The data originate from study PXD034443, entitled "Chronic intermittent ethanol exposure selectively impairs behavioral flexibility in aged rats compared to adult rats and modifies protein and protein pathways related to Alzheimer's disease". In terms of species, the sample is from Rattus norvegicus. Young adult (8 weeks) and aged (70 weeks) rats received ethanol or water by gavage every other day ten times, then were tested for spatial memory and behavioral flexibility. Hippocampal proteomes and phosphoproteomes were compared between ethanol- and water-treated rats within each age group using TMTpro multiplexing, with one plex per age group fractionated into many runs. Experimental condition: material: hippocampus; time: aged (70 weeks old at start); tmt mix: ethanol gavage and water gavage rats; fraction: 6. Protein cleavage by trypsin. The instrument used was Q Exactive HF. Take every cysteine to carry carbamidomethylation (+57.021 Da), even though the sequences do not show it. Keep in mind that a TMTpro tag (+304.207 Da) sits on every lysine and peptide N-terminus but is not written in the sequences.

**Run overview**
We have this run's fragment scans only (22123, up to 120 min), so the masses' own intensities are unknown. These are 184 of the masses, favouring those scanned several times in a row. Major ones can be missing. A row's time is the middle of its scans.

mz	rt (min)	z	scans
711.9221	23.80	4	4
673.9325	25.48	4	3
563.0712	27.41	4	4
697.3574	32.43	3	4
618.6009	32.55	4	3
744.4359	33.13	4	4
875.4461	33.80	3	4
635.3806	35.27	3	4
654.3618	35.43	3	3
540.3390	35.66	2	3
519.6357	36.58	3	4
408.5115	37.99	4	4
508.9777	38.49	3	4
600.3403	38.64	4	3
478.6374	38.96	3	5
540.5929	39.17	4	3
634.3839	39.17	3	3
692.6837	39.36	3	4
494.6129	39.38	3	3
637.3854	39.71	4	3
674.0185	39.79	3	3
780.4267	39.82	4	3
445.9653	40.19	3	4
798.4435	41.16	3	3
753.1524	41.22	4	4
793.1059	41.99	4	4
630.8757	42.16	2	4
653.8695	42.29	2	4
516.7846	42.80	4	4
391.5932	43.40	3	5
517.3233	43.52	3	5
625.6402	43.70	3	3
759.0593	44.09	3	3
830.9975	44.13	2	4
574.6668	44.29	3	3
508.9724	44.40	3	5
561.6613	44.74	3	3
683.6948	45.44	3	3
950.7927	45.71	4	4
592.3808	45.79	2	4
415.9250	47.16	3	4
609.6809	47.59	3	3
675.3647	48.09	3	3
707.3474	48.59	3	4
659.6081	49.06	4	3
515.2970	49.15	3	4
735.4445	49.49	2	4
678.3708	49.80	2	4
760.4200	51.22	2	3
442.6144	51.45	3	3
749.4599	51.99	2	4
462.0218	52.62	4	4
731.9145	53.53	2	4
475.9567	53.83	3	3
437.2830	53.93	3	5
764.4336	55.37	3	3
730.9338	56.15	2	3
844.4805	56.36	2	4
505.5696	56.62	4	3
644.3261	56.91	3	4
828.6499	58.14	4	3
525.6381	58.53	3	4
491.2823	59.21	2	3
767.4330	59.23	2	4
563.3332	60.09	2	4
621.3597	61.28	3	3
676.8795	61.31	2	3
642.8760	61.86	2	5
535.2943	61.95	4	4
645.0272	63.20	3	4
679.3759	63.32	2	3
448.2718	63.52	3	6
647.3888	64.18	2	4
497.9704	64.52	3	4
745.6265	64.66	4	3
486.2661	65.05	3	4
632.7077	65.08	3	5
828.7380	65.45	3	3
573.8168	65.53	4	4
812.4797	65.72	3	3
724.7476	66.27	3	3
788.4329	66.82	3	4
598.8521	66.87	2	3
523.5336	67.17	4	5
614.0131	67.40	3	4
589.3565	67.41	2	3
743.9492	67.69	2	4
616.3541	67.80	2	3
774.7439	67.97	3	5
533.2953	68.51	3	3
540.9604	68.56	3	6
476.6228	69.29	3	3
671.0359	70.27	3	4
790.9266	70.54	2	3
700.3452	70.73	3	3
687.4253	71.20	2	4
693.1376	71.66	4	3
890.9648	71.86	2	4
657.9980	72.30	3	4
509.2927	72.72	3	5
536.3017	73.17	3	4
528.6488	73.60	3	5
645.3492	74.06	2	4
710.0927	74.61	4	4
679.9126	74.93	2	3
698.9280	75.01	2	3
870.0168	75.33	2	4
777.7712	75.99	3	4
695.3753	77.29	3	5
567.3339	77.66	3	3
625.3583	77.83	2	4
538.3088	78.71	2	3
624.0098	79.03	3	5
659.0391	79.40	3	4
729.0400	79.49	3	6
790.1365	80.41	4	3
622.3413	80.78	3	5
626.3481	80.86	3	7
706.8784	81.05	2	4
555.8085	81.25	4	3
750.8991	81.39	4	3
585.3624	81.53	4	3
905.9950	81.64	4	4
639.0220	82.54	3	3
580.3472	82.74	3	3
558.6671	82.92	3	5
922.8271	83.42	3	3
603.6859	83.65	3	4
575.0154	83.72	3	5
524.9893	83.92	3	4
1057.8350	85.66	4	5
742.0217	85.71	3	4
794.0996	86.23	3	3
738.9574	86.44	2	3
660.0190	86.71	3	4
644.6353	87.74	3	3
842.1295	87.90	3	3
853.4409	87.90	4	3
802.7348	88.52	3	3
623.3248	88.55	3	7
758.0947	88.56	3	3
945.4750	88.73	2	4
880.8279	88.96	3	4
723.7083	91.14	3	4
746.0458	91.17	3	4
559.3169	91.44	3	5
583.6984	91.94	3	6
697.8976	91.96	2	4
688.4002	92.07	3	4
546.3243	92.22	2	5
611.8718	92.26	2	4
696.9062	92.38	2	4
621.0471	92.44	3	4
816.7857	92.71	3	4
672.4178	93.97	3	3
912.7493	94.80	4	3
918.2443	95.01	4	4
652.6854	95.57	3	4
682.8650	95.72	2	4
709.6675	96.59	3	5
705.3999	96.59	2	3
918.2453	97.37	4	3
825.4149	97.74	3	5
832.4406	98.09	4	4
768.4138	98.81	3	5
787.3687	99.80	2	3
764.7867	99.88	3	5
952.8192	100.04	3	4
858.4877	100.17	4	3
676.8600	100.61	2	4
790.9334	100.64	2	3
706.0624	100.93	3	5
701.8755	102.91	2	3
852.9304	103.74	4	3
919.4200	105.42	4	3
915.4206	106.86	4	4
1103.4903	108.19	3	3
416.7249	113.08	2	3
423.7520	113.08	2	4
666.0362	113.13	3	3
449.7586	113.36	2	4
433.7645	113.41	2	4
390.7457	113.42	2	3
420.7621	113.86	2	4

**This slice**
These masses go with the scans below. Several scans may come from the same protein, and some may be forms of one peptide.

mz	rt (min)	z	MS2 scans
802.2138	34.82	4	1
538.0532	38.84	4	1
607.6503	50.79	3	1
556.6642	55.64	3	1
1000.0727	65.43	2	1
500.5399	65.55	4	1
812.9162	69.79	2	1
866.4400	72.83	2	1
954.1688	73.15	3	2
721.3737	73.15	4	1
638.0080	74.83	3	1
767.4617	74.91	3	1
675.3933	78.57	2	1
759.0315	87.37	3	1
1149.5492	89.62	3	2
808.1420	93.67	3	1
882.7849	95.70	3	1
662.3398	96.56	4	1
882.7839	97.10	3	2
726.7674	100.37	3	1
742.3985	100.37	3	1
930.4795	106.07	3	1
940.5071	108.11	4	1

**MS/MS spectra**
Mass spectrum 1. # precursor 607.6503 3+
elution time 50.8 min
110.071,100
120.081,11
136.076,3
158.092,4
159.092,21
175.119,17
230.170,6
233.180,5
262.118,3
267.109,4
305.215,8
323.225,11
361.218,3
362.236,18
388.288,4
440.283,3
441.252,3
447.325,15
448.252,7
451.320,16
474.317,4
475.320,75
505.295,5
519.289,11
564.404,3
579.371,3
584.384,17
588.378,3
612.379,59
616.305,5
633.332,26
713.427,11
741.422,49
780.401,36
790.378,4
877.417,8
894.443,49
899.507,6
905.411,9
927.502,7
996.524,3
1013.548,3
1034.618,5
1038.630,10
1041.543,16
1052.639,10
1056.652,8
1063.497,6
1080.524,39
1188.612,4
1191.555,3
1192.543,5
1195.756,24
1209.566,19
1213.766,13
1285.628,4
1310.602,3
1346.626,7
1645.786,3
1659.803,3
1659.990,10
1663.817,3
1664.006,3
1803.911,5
Assignment: GIHEWNFNASSVR
Conf.: 99%
Peak labels: 110.071 imm H | 120.081 imm F | 158.092 y1-NH3 | 159.092 imm W | 175.119 y1 | 262.118 internal NF | 267.109 internal HE | 305.215 intact tag | 361.218 y3 | 362.236 b1 | 447.325 a2 | 448.252 y4 | 475.320 b2 | 519.289 y5 | 584.384 a3 | 612.379 b3 | 616.305 y6-NH3 | 633.332 y6 | 713.427 a4 | 741.422 b4 | 780.401 y7 | 877.417 y8-NH3 | 894.443 y8 | 899.507 a5 | 927.502 b5 | 1013.548 a6 | 1041.543 b6 | 1063.497 y9-NH3 | 1080.524 y9 | 1188.612 b7 | 1191.555 y10-H2O | 1192.543 y10-NH3 | 1209.566 y10 | 1285.628 b8-NH3 | 1346.626 y11

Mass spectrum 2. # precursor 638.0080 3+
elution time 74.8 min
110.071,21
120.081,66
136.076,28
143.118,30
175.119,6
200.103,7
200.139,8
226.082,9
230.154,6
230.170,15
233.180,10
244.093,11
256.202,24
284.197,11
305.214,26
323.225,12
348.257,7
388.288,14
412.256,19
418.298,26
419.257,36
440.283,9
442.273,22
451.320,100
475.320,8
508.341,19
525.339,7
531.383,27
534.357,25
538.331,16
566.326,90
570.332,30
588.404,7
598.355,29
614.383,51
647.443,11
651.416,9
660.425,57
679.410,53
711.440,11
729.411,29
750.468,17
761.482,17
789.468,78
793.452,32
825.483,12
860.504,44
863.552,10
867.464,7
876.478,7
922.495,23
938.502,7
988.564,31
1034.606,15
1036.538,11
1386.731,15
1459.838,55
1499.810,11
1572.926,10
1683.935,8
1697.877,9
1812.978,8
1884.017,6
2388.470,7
Assignment: NFLNENFDYK
Conf.: 99%
Peak labels: 120.081 imm F | 136.076 imm Y | 305.214 intact tag | 419.257 b1 | 451.320 y1 | 538.331 a2 | 566.326 b2 | 614.383 y2 | 651.416 a3 | 679.410 b3 | 729.411 y3 | 793.452 b4 | 876.478 y4 | 922.495 b5 | 1036.538 b6

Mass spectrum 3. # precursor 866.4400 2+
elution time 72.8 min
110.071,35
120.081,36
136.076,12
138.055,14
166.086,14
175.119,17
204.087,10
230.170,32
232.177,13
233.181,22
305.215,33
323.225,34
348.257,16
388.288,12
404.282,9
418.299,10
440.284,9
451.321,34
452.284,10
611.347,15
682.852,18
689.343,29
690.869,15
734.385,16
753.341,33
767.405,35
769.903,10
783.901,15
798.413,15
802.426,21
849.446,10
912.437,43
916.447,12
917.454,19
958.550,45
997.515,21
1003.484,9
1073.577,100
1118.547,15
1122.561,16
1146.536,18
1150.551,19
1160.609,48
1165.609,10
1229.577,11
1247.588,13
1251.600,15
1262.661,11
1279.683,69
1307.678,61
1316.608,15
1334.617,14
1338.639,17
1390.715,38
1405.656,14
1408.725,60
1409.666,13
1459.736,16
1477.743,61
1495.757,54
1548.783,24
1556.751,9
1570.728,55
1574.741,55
Assignment: unassigned

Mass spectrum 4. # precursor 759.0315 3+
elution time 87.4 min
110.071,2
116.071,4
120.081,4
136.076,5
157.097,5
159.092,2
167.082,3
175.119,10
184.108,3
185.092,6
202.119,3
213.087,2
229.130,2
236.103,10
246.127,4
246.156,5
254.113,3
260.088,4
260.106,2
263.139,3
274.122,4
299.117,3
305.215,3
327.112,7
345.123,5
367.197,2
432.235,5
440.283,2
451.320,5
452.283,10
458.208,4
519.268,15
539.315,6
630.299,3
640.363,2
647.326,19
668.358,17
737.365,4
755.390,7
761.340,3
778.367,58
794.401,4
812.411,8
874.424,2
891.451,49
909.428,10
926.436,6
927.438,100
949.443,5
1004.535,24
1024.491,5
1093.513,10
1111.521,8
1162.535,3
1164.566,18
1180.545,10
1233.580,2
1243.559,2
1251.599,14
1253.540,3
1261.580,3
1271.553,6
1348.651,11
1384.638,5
Assignment: FSESGDPSCLIMQSWAR
Conf.: 99%
Peak labels: 120.081 imm F | 157.097 internal PS-CO | 159.092 imm W | 167.082 internal PS-H2O | 175.119 y1 | 185.092 internal PS | 213.087 internal DP | 229.130 y2-NH3 | 246.127 internal CL-CO | 246.156 y2 | 260.088 internal SGD | 260.106 internal MQ | 274.122 internal CL | 305.215 intact tag | 327.112 internal PSC-H2O | 345.123 internal PSC | 432.235 y3 | 452.283 b1 | 458.208 internal PSCL | 519.268 y4 | 539.315 b2 | 630.299 y5-NH3 | 640.363 a3 | 647.326 y5 | 668.358 b3 | 755.390 b4 | 761.340 y6-NH3 | 778.367 y6 | 794.401 b5-H2O | 812.411 b5 | 874.424 y7-NH3 | 891.451 y7 | 909.428 b6-H2O | 927.438 b6 | 1004.535 y8 | 1024.491 b7 | 1093.513 b8-H2O | 1111.521 b8 | 1164.566 y9 | 1233.580 y10-H2O | 1243.559 a9 | 1251.599 y10 | 1253.540 b9-H2O | 1271.553 b9 | 1348.651 y11 | 1384.638 b10

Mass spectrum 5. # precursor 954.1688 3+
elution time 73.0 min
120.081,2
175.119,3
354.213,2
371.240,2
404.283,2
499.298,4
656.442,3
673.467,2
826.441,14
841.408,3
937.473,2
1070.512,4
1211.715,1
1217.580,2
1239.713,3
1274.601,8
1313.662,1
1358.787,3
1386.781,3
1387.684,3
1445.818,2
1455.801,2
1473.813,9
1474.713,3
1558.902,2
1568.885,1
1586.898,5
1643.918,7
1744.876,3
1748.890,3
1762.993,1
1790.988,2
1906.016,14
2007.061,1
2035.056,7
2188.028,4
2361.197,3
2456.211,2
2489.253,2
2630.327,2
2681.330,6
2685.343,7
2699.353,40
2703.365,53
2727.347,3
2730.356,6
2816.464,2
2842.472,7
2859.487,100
Assignment: VLRPPGGGSNFSLGFDEPTEQPVR
Conf.: 99%
Peak labels: 120.081 imm F | 175.119 y1 | 354.213 y3-NH3 | 371.240 y3 | 404.283 b1 | 499.298 y4 | 656.442 b3-NH3 | 673.467 b3 | 826.441 y7 | 937.473 y8-H2O | 1070.512 y9 | 1211.715 a10 | 1217.580 y10 | 1239.713 b10 | 1274.601 y11 | 1358.787 a11 | 1386.781 b11 | 1387.684 y12 | 1445.818 a12 | 1455.801 b12-H2O | 1473.813 b12 | 1474.713 y13 | 1558.902 a13 | 1568.885 b13-H2O | 1586.898 b13 | 1643.918 b14 | 1762.993 a15 | 1790.988 b15 | 1906.016 b16 | 2007.061 a17 | 2035.056 b17 | 2188.028 y21

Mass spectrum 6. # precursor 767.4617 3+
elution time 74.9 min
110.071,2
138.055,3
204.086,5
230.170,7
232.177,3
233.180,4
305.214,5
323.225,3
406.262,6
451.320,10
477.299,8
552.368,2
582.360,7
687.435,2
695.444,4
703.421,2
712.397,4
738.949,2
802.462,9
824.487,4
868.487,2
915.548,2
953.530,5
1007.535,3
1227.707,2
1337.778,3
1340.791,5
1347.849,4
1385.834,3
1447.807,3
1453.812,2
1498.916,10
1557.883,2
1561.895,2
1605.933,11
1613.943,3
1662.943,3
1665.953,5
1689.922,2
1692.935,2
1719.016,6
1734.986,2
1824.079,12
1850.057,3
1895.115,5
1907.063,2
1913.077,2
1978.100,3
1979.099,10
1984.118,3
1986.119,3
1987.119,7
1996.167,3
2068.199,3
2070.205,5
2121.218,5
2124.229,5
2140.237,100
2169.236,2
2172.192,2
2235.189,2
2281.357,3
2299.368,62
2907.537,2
Assignment: TAPLDLKEEIMK
Conf.: 99%
Peak labels: 305.214 intact tag | 406.262 b1 | 451.320 y1 | 477.299 b2 | 582.360 y2 | 687.435 b4 | 695.444 y3 | 738.949 b8 2+ | 802.462 b5 | 824.487 y4 | 915.548 b6 | 953.530 y5 | 1347.849 b7 | 1385.834 y6 | 1498.916 y7 | 1605.933 b9 | 1613.943 y8 | 1719.016 b10 | 1824.079 y10 | 1850.057 b11 | 1895.115 y11

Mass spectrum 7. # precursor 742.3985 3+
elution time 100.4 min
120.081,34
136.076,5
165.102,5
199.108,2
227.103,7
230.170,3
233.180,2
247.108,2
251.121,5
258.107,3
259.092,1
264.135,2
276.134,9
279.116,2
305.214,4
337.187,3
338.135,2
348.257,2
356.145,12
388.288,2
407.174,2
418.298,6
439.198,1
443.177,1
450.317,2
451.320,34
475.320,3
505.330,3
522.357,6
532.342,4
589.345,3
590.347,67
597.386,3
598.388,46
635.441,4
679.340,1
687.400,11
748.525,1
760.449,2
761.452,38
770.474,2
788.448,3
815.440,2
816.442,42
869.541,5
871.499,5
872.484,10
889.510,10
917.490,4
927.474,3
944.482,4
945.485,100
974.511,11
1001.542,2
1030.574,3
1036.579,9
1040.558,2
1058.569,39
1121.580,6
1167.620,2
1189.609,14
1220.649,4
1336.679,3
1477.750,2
Assignment: LGDPEELMFQYFK
Conf.: 99%
Peak labels: 120.081 imm F | 136.076 imm Y | 199.108 internal PE-CO | 227.103 internal PE | 251.121 internal MF-CO | 259.092 internal EE | 276.134 internal FQ | 279.116 internal MF | 305.214 intact tag | 338.135 internal PEE-H2O | 356.145 internal PEE | 407.174 internal MFQ | 418.298 b1 | 439.198 internal FQY | 451.320 y1 | 475.320 b2 | 590.347 b3 | 598.388 y2 | 687.400 b4 | 761.452 y3 | 788.448 a5 | 816.442 b5 | 871.499 y4-H2O | 872.484 y4-NH3 | 889.510 y4 | 917.490 a6 | 927.474 b6-H2O | 945.485 b6 | 1030.574 a7 | 1036.579 y5 | 1040.558 b7-H2O | 1058.569 b7 | 1167.620 y6 | 1189.609 b8 | 1336.679 b9

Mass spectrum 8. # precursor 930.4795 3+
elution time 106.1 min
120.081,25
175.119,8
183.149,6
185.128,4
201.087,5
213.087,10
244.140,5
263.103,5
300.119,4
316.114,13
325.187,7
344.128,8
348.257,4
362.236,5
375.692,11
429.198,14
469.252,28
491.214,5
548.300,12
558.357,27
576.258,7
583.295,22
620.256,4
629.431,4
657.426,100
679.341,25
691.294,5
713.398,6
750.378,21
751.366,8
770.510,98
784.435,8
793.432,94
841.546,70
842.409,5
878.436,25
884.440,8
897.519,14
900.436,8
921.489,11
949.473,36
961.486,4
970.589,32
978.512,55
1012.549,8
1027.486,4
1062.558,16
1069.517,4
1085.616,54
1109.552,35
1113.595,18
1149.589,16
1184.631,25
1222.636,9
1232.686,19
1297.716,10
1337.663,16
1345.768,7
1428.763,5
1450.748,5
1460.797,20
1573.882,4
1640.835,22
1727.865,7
Assignment: ENMAQALSPDMLATDLAYYLVR
Conf.: 99%
Peak labels: 175.119 y1 | 300.119 internal SPD | 344.128 internal PDM | 548.300 b2 | 679.341 b3 | 713.398 y5 | 750.378 b4 | 784.435 y6 | 878.436 b5 | 897.519 y7 | 949.473 b6 | 1012.549 y8 | 1062.558 b7 | 1113.595 y9 | 1149.589 b8 | 1184.631 y10 | 1297.716 y11 | 1428.763 y12 | 1640.835 y14 | 1727.865 y15

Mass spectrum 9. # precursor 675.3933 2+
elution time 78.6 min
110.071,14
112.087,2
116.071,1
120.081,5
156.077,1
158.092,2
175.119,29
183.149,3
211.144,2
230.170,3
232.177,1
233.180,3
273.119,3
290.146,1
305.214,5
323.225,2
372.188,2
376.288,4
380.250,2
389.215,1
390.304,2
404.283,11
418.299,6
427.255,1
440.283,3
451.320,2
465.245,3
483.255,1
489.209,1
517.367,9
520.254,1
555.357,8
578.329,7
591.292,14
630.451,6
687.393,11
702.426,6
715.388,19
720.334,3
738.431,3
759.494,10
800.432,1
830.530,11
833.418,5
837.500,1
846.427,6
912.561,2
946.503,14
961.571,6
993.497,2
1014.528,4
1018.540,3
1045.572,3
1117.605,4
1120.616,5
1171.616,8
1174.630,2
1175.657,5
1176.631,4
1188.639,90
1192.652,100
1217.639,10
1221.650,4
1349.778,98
Assignment: VLIEAMVDR
Conf.: 99%
Peak labels: 112.087 imm R-NH3 | 158.092 y1-NH3 | 175.119 y1 | 273.119 y2-NH3 | 290.146 y2 | 305.214 intact tag | 372.188 y3-NH3 | 376.288 a1 | 389.215 y3 | 404.283 b1 | 427.255 internal LIEA | 465.245 y8-NH3 2+ | 517.367 b2 | 520.254 y4 | 591.292 y5 | 630.451 b3 | 720.334 y6 | 759.494 b4 | 830.530 b5 | 833.418 y7 | 946.503 y8 | 961.571 b6 | 1175.657 b8 | 1349.778 parent

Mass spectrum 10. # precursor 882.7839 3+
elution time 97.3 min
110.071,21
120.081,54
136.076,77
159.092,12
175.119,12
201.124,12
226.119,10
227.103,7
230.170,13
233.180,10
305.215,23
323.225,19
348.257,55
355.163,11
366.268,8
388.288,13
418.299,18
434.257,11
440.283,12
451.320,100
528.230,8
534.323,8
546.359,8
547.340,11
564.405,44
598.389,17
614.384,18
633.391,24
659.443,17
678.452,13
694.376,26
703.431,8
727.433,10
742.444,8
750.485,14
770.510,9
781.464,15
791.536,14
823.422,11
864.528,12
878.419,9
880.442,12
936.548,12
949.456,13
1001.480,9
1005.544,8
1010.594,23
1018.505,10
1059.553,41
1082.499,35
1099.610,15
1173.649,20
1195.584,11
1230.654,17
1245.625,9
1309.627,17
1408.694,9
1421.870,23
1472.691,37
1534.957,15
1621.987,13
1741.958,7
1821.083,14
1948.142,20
Assignment: ELM[+15.9949]EGSDLNYYFNWIK
Conf.: 99%
Peak labels: 120.081 imm F | 136.076 imm Y | 159.092 imm W | 305.215 intact tag | 434.257 b1 | 451.320 y1 | 547.340 b2 | 564.405 y2 | 694.376 b3 | 750.485 y3 | 823.422 b4 | 864.528 y4 | 880.442 b5 | 949.456 b6-H2O | 1018.505 b7-CH4SO | 1082.499 b7 | 1195.584 b8 | 1245.625 b9-CH4SO | 1309.627 b9 | 1408.694 b10-CH4SO | 1472.691 b10

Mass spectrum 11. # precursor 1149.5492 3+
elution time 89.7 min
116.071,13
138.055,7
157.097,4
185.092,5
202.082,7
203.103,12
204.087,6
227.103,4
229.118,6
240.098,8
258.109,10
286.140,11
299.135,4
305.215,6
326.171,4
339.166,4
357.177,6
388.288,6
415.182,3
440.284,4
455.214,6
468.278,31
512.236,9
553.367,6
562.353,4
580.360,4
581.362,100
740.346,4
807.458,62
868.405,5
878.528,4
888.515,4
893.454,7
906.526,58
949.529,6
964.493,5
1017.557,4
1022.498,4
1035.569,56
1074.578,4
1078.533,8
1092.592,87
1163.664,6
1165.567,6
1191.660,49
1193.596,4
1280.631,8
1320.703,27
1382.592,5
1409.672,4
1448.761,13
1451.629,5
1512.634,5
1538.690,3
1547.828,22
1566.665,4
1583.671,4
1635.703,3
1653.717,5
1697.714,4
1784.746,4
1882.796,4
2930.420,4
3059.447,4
Assignment: YIPEVEGVEQVMDDEESDEKEANSP
Conf.: 99%
Peak labels: 116.071 y1 | 157.097 internal GV | 185.092 y2-H2O | 202.082 internal NS | 203.103 y2 | 227.103 internal PE | 229.118 internal EV | 240.098 internal EQ-H2O | 258.109 internal EQ | 286.140 internal VEG | 299.135 y3-H2O | 305.215 intact tag | 326.171 internal PEV | 339.166 internal VEQ-H2O | 357.177 internal VEQ | 415.182 internal EVEG | 440.284 a1 | 455.214 internal PEVE | 468.278 b1 | 512.236 internal PEVEG | 553.367 a2 | 562.353 internal EK | 581.362 b2 | 807.458 b4 | 878.528 a5 | 888.515 b5-H2O | 906.526 b5 | 949.529 y6 | 1017.557 b6-H2O | 1035.569 b6 | 1074.578 b7-H2O | 1092.592 b7 | 1163.664 a8 | 1191.660 b8 | 1193.596 y8 | 1280.631 y9 | 1320.703 b9 | 1409.672 y10 | 1448.761 b10 | 1547.828 b11 | 1882.796 y14-NH3 | 2930.420 b20 | 3059.447 b21

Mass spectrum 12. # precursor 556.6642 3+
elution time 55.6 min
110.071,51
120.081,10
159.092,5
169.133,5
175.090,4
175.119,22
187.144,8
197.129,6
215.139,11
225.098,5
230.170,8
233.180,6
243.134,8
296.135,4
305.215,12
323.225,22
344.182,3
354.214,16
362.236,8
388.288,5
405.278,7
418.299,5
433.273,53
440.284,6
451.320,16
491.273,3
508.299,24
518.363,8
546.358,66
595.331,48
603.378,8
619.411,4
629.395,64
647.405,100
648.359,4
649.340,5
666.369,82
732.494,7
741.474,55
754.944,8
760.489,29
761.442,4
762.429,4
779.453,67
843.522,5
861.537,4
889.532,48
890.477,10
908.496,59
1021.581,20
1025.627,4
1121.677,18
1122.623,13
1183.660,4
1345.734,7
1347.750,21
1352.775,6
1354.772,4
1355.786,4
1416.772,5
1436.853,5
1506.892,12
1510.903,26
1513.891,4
Assignment: GAITLELASHPVR
Conf.: 99%
Peak labels: 110.071 imm H | 169.133 internal PV-CO | 175.119 y1 | 187.144 internal IT-CO | 197.129 internal PV | 215.139 internal IT | 225.098 internal SH | 243.134 internal LE | 296.135 internal ASH | 305.215 intact tag | 344.182 internal TLE | 354.214 y3-NH3 | 362.236 b1 | 405.278 a2 | 433.273 b2 | 491.273 y4-NH3 | 508.299 y4 | 518.363 a3 | 546.358 b3 | 595.331 y5 | 619.411 a4 | 629.395 b4-H2O | 647.405 b4 | 648.359 y6-H2O | 649.340 y6-NH3 | 666.369 y6 | 732.494 a5 | 760.489 b5 | 761.442 y7-H2O | 762.429 y7-NH3 | 779.453 y7 | 861.537 a6 | 889.532 b6 | 890.477 y8-H2O | 908.496 y8 | 1021.581 y9 | 1122.623 y10

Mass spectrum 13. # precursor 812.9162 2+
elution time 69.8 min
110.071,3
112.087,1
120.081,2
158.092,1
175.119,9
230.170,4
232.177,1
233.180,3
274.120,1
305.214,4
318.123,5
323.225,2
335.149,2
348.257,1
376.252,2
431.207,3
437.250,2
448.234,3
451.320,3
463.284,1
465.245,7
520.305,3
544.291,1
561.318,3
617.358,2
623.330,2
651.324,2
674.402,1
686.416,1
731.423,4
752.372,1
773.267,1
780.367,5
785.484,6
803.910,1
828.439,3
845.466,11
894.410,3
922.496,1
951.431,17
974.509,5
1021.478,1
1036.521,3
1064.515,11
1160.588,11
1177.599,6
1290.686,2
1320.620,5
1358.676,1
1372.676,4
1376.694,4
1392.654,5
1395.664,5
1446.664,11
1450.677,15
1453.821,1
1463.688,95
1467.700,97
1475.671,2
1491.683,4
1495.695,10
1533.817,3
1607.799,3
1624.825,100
Assignment: CWENGIILCR
Conf.: 99%
Peak labels: 112.087 imm R-NH3 | 158.092 y1-NH3 | 175.119 y1 | 305.214 intact tag | 318.123 y2-NH3 | 335.149 y2 | 431.207 y3-NH3 | 437.250 a1 | 448.234 y3 | 465.245 b1 | 544.291 y4-NH3 | 561.318 y4 | 623.330 a2 | 651.324 b2 | 674.402 y5 | 731.423 y6 | 752.372 a3 | 780.367 b3 | 803.910 parent-H2O 2+ | 828.439 y7-NH3 | 845.466 y7 | 894.410 b4 | 951.431 b5 | 974.509 y8 | 1036.521 a6 | 1064.515 b6 | 1160.588 y9 | 1177.599 b7 | 1290.686 b8 | 1624.825 parent

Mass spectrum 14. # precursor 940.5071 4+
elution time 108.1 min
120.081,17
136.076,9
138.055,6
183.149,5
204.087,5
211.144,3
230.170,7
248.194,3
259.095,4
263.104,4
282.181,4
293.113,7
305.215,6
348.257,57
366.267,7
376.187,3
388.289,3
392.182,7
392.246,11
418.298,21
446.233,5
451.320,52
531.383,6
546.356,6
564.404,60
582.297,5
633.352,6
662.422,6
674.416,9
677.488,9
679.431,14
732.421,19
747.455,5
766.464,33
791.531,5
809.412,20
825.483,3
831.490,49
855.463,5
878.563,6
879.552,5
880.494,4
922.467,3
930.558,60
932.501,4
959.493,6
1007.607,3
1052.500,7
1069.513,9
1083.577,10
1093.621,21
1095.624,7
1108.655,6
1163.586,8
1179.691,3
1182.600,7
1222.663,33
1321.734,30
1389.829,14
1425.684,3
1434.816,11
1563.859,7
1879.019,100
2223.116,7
Assignment: DNVVVVYEVLEEMLDNGFPLATESNILK
Conf.: 99%
Peak labels: 120.081 imm F | 136.076 imm Y | 183.149 internal PL-CO | 211.144 internal PL | 259.095 internal EE | 282.181 internal PLA | 293.113 internal YE | 305.215 intact tag | 392.182 internal VYE | 392.246 a1 | 451.320 y1 | 564.404 y2 | 633.352 b3 | 677.488 y3 | 732.421 b4 | 791.531 y4 | 831.490 b5 | 878.563 y5 | 930.558 b6 | 1007.607 y6 | 1093.621 b7 | 1108.655 y7 | 1179.691 y8 | 1222.663 b8 | 1321.734 b9 | 1389.829 y10 | 1434.816 b10 | 1563.859 b11 | 2223.116 b17

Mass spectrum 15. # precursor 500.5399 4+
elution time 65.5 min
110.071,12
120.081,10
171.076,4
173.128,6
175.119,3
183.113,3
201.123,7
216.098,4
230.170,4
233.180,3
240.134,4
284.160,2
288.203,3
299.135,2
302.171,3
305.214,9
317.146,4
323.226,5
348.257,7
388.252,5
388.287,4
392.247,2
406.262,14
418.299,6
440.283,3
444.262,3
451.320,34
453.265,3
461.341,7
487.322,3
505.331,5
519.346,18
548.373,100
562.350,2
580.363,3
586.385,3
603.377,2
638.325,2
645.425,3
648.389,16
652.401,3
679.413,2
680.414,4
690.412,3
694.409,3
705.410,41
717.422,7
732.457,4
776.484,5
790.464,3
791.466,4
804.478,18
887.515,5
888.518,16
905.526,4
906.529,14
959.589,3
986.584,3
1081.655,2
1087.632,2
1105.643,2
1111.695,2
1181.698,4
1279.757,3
Assignment: TIEGVTVTSQMPK
Conf.: 99%
Peak labels: 173.128 internal VT-CO | 183.113 internal VT-H2O | 201.123 internal VT | 216.098 internal SQ | 284.160 internal TVT-H2O | 299.135 internal TSQ-H2O | 302.171 internal TVT | 305.214 intact tag | 317.146 internal TSQ | 406.262 b1 | 451.320 y1 | 519.346 b2 | 548.373 y2 | 648.389 b3 | 679.413 y3 | 705.410 b4 | 776.484 a5 | 804.478 b5 | 887.515 b6-H2O | 905.526 b6 | 986.584 b7-H2O | 1087.632 b8-H2O | 1105.643 b8

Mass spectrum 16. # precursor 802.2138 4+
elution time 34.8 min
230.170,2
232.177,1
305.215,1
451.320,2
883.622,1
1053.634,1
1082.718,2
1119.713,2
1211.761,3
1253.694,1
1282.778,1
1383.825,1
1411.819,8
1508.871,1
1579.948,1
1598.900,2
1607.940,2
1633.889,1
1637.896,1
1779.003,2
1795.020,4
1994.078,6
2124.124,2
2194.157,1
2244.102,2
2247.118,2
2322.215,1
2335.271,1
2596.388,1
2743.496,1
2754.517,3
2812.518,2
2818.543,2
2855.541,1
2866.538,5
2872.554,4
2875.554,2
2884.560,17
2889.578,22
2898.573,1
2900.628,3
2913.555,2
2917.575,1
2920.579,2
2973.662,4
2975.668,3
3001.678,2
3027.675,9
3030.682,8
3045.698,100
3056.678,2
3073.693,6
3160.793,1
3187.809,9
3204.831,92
Assignment: RKPEYEPVGNTDEAQKK
Conf.: 90%
Peak labels: 305.215 intact tag | 451.320 y1 | 883.622 y2 | 1082.718 y4 | 1119.713 b4 | 1211.761 y5 | 1282.778 b5 | 1383.825 a6 | 1411.819 b6 | 1508.871 b7 | 1579.948 a8 | 1598.900 y9 | 1607.940 b8 | 1779.003 b10 | 1795.020 y11 | 2124.124 b13

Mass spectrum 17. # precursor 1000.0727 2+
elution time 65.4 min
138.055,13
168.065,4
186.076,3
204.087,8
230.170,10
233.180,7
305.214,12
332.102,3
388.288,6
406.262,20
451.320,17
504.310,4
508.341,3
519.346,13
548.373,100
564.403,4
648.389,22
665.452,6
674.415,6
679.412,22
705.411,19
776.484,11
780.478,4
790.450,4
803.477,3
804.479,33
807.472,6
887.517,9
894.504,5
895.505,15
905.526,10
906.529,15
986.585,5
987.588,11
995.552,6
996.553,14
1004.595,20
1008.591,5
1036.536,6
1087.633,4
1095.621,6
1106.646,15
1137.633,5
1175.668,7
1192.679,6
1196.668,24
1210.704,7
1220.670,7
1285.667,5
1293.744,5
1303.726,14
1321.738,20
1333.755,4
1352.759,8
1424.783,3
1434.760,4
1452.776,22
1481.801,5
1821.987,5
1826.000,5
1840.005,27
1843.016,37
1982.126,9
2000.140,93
The same neutral mass as scan 15, at another charge and at about the same time. Shared peaks include that scan's b2, b3, b4, b5, b6, y1, y2 and y3.
Assignment: TIEGVTVTSQMPK
Conf.: 99%
Peak labels: 305.214 intact tag | 406.262 b1 | 451.320 y1 | 519.346 b2 | 548.373 y2 | 648.389 b3 | 679.412 y3 | 705.411 b4 | 776.484 a5 | 790.450 y4-NH3 | 804.479 b5 | 807.472 y4 | 887.517 b6-H2O | 894.504 y5 | 905.526 b6 | 986.585 b7-H2O | 995.552 y6 | 1004.595 b7 | 1087.633 b8-H2O | 1192.679 b9 | 1333.755 y10-H2O

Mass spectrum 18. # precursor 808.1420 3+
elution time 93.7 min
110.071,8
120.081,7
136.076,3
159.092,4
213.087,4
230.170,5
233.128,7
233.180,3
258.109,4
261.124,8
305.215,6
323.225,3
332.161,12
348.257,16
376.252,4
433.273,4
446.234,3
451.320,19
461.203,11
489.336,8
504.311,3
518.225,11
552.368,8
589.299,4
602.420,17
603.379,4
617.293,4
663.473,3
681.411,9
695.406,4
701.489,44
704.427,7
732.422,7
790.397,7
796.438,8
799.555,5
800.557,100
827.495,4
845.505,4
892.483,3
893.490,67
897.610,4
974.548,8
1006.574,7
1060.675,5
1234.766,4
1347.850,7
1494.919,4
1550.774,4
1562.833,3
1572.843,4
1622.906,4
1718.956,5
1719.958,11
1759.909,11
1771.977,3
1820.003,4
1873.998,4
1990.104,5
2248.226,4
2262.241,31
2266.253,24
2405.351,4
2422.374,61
Assignment: ALIVVPYAEGVIPDETK
Conf.: 99%
Peak labels: 136.076 imm Y | 213.087 internal PD | 233.128 internal PY-CO | 258.109 internal AEG | 261.124 internal PY | 305.215 intact tag | 332.161 internal PYA | 348.257 a1 | 376.252 b1 | 451.320 y1 | 461.203 internal PYAE | 489.336 b2 | 518.225 internal PYAEG | 552.368 y2 | 602.420 b3 | 617.293 internal PYAEGV | 681.411 y3 | 701.489 b4 | 796.438 y4 | 800.557 b5 | 893.490 y5 | 897.610 b6 | 1006.574 y6 | 1060.675 b7

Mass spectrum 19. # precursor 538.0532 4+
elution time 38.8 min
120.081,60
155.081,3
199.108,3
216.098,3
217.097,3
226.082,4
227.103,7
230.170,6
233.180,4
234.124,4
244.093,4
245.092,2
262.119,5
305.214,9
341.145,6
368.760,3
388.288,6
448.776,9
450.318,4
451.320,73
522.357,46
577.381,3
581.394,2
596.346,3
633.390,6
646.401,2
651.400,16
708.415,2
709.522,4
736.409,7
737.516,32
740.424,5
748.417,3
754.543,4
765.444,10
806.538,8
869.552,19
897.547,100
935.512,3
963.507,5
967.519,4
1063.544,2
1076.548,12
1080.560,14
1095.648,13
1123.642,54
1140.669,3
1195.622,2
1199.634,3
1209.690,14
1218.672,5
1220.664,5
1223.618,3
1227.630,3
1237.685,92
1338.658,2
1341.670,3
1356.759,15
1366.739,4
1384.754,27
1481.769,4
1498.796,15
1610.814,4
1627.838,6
Assignment: KCPENFNEAK
Conf.: 99%
Peak labels: 120.081 imm F | 199.108 internal PE-CO | 216.098 internal EN-CO | 226.082 internal EN-H2O | 227.103 internal PE | 234.124 internal NF-CO | 244.093 internal EN | 262.119 internal NF | 305.214 intact tag | 341.145 internal PEN | 451.320 y1 | 522.357 y2 | 633.390 y3-H2O | 651.400 y3 | 709.522 a1 | 737.516 b1 | 748.417 y4-NH3 | 765.444 y4 | 869.552 a2 | 897.547 b2 | 1095.648 a4 | 1123.642 b4 | 1209.690 a5 | 1220.664 b5-NH3 | 1237.685 b5 | 1356.759 a6 | 1366.739 b6-H2O | 1384.754 b6 | 1481.769 b7-NH3 | 1498.796 b7 | 1610.814 b8-NH3 | 1627.838 b8

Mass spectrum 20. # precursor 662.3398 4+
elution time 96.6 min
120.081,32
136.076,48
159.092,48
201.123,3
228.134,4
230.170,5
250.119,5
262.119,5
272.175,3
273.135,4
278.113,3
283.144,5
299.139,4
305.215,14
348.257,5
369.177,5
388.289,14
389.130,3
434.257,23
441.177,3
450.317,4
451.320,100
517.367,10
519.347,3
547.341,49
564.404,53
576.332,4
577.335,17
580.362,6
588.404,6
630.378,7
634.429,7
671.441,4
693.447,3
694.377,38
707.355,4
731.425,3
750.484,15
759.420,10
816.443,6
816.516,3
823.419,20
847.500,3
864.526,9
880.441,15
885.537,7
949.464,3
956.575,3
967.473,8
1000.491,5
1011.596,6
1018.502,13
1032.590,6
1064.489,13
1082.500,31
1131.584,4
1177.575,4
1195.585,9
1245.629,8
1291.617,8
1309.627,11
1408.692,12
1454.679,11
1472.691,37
The same neutral mass as scan 10, at another charge. The peaks in common include that scan's b7, b8, b9, b10, y1, y2, y3 and y4.
Assignment: ELM[+15.9949]EGSDLNYYFNWIK
Conf.: 99%
Peak labels: 120.081 imm F | 136.076 imm Y | 159.092 imm W | 228.134 internal LN | 250.119 internal NY-CO | 262.119 internal FN | 278.113 internal NY | 305.215 intact tag | 389.130 internal EGSD | 434.257 b1 | 441.177 internal NYY | 451.320 y1 | 519.347 a2 | 547.341 b2 | 564.404 y2 | 630.378 b3-CH4SO | 694.377 b3 | 750.484 y3 | 759.420 b4-CH4SO | 816.443 b5-CH4SO | 823.419 b4 | 847.500 y4-NH3 | 864.526 y4 | 880.441 b5 | 949.464 b6-H2O | 967.473 b6 | 1011.596 y5 | 1018.502 b7-CH4SO | 1064.489 b7-H2O | 1082.500 b7 | 1131.584 b8-CH4SO | 1177.575 b8-H2O | 1195.585 b8 | 1245.629 b9-CH4SO | 1291.617 b9-H2O | 1309.627 b9 | 1408.692 b10-CH4SO | 1454.679 b10-H2O | 1472.691 b10

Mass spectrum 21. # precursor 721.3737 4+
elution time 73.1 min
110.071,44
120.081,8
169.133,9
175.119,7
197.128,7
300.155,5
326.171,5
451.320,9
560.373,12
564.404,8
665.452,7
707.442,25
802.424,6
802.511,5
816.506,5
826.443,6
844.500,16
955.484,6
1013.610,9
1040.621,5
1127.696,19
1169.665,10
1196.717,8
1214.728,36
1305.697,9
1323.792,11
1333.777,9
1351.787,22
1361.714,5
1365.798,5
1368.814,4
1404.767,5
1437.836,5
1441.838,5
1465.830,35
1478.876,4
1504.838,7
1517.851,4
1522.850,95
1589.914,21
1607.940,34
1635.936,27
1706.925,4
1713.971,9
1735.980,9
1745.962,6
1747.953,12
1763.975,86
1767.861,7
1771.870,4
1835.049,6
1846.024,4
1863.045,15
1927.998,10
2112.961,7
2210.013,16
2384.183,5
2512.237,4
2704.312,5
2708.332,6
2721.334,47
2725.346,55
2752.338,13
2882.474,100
Assignment: VLRPPGGGSNFSLGFDEPTEQPVR, carrying a sodium ion in place of a proton (+21.982 Da) at an undetermined site
Conf.: 35%
Peak labels: 120.081 imm F | 175.119 y1 | 826.443 y7 | 955.484 y8 | 1927.998 b16 | 2112.961 y20 | 2210.013 y21 | 2384.183 b20 | 2512.237 b21 | 2882.474 parent

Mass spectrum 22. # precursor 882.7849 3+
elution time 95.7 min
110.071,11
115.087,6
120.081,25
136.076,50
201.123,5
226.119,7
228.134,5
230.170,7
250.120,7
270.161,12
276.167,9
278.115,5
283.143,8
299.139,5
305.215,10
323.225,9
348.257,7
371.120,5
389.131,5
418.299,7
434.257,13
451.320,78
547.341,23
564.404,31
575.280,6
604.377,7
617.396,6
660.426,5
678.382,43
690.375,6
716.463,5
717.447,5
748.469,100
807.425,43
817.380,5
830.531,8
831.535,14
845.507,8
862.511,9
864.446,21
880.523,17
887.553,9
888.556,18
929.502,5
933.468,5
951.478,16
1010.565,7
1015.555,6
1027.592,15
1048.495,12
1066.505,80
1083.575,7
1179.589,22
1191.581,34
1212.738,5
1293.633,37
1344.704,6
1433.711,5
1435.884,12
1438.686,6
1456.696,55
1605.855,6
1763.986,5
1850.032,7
The same neutral mass as scan 20, at another charge. A modification may sit on another residue here, which would move the fragments between the two sites. Shared peaks include that scan's b1, b2, y1 and y2.
Assignment: ELMEGSDLNYYFNW[+15.9949]IK
Conf.: 75%
Peak labels: 120.081 imm F | 136.076 imm Y | 228.134 internal LN | 250.120 internal NY-CO | 278.115 internal NY | 305.215 intact tag | 389.131 internal EGSD | 434.257 b1 | 451.320 y1 | 547.341 b2 | 564.404 y2 | 678.382 b3 | 748.469 y3-H2O | 807.425 b4 | 862.511 y4-H2O | 864.446 b5 | 880.523 y4 | 933.468 b6-H2O | 951.478 b6 | 1010.565 y5-NH3 | 1027.592 y5 | 1048.495 b7-H2O | 1066.505 b7 | 1179.589 b8 | 1293.633 b9 | 1438.686 b10-H2O | 1456.696 b10

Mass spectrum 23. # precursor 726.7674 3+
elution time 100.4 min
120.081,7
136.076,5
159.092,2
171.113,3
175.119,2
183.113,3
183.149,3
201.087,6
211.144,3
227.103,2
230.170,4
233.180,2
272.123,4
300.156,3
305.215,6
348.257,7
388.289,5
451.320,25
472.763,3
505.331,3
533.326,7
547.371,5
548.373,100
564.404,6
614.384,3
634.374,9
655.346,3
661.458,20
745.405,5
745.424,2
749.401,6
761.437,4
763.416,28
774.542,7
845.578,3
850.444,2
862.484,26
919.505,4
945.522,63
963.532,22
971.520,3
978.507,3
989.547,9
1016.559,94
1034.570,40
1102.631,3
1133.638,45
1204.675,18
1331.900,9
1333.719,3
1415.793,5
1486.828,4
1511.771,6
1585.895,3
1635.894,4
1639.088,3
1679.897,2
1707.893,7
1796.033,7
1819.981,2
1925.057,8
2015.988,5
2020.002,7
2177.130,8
Assignment: DITEVTAVAEAILPK
Conf.: 99%
Peak labels: 171.113 internal AV | 183.149 internal LP-CO | 201.087 internal AE | 211.144 internal LP | 272.123 internal AEA | 300.156 internal VAE | 305.215 intact tag | 451.320 y1 | 505.331 a2 | 533.326 b2 | 548.373 y2 | 634.374 b3 | 661.458 y3 | 745.405 b4-H2O | 763.416 b4 | 774.542 y4 | 845.578 y5 | 862.484 b5 | 945.522 b6-H2O | 963.532 b6 | 1016.559 b7-H2O | 1034.570 b7 | 1133.638 b8 | 1204.675 b9 | 1333.719 b10

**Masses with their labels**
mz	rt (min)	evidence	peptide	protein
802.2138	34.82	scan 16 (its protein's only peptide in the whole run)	RKPEYEPVGNTDEAQKK	Arfgap3 (rests on one peptide)
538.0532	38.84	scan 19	KCPENFNEAK	Grm3 (or a close relative)
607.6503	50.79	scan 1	GIHEWNFNASSVR	Map3k5
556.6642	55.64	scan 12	GAITLELASHPVR	Grm3
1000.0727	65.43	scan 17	TIEGVTVTSQMPK	Ap3m2
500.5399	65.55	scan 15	TIEGVTVTSQMPK	Ap3m2
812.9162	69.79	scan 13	CWENGIILCR	Dock4
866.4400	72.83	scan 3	unknown	-
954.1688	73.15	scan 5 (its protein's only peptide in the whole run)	VLRPPGGGSNFSLGFDEPTEQPVR	Jpt1 (rests on one peptide)
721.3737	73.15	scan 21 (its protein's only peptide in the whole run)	VLRPPGGGSNFSLGFDEPTEQPVR, carrying a sodium ion in place of a proton (+21.982 Da) at an undetermined site (only a guess)	Jpt1, if the peptide is right (rests on one peptide)
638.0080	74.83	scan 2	NFLNENFDYK	Dock4
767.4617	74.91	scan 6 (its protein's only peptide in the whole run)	TAPLDLKEEIMK	Hnmt (rests on one peptide)
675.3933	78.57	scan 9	VLIEAMVDR	Asl
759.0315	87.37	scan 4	FSESGDPSCLIMQSWAR	Sart3
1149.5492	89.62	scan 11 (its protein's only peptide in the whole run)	YIPEVEGVEQVMDDEESDEKEANSP	Nfu1 (rests on one peptide)
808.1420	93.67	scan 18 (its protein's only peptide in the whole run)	ALIVVPYAEGVIPDETK	Srsf11 (rests on one peptide)
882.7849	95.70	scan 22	ELMEGSDLNYYFNW[+15.9949]IK (uncertain)	Atp6v1h, if the peptide is right
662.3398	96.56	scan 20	ELM[+15.9949]EGSDLNYYFNWIK	Atp6v1h
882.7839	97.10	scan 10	ELM[+15.9949]EGSDLNYYFNWIK	Atp6v1h
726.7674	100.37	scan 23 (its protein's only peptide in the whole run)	DITEVTAVAEAILPK	Ep400 (rests on one peptide)
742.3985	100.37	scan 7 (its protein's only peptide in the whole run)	LGDPEELMFQYFK	Naa25 (rests on one peptide)
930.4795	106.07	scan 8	ENMAQALSPDMLATDLAYYLVR	Asl
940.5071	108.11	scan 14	DNVVVVYEVLEEMLDNGFPLATESNILK	Ap3m2

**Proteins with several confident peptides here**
- Scans 2 and 13: 2 peptides of Dedicator of cytokinesis protein 4 (Dock4, A0A8I5ZNR8). These scans cover residues 993-1002 and 1277-1286 of its 1978 residues.
- Scans 8 and 9: 2 peptides of Argininosuccinate lyase (Asl, P20673). These scans cover residues 138-146 and 358-379 of its 461 residues.
- Scans 12 and 19: 2 peptides of Metabotropic glutamate receptor 3 (Grm3, P31422). These scans cover residues 319-331 and 760-769 of its 879 residues. 1 of the peptides could also come from a close relative.
- Scans 14, 15 and 17: 2 peptides of AP-3 complex subunit mu-2 (Ap3m2, P53678). These scans cover residues 104-131 and 304-316 of its 418 residues.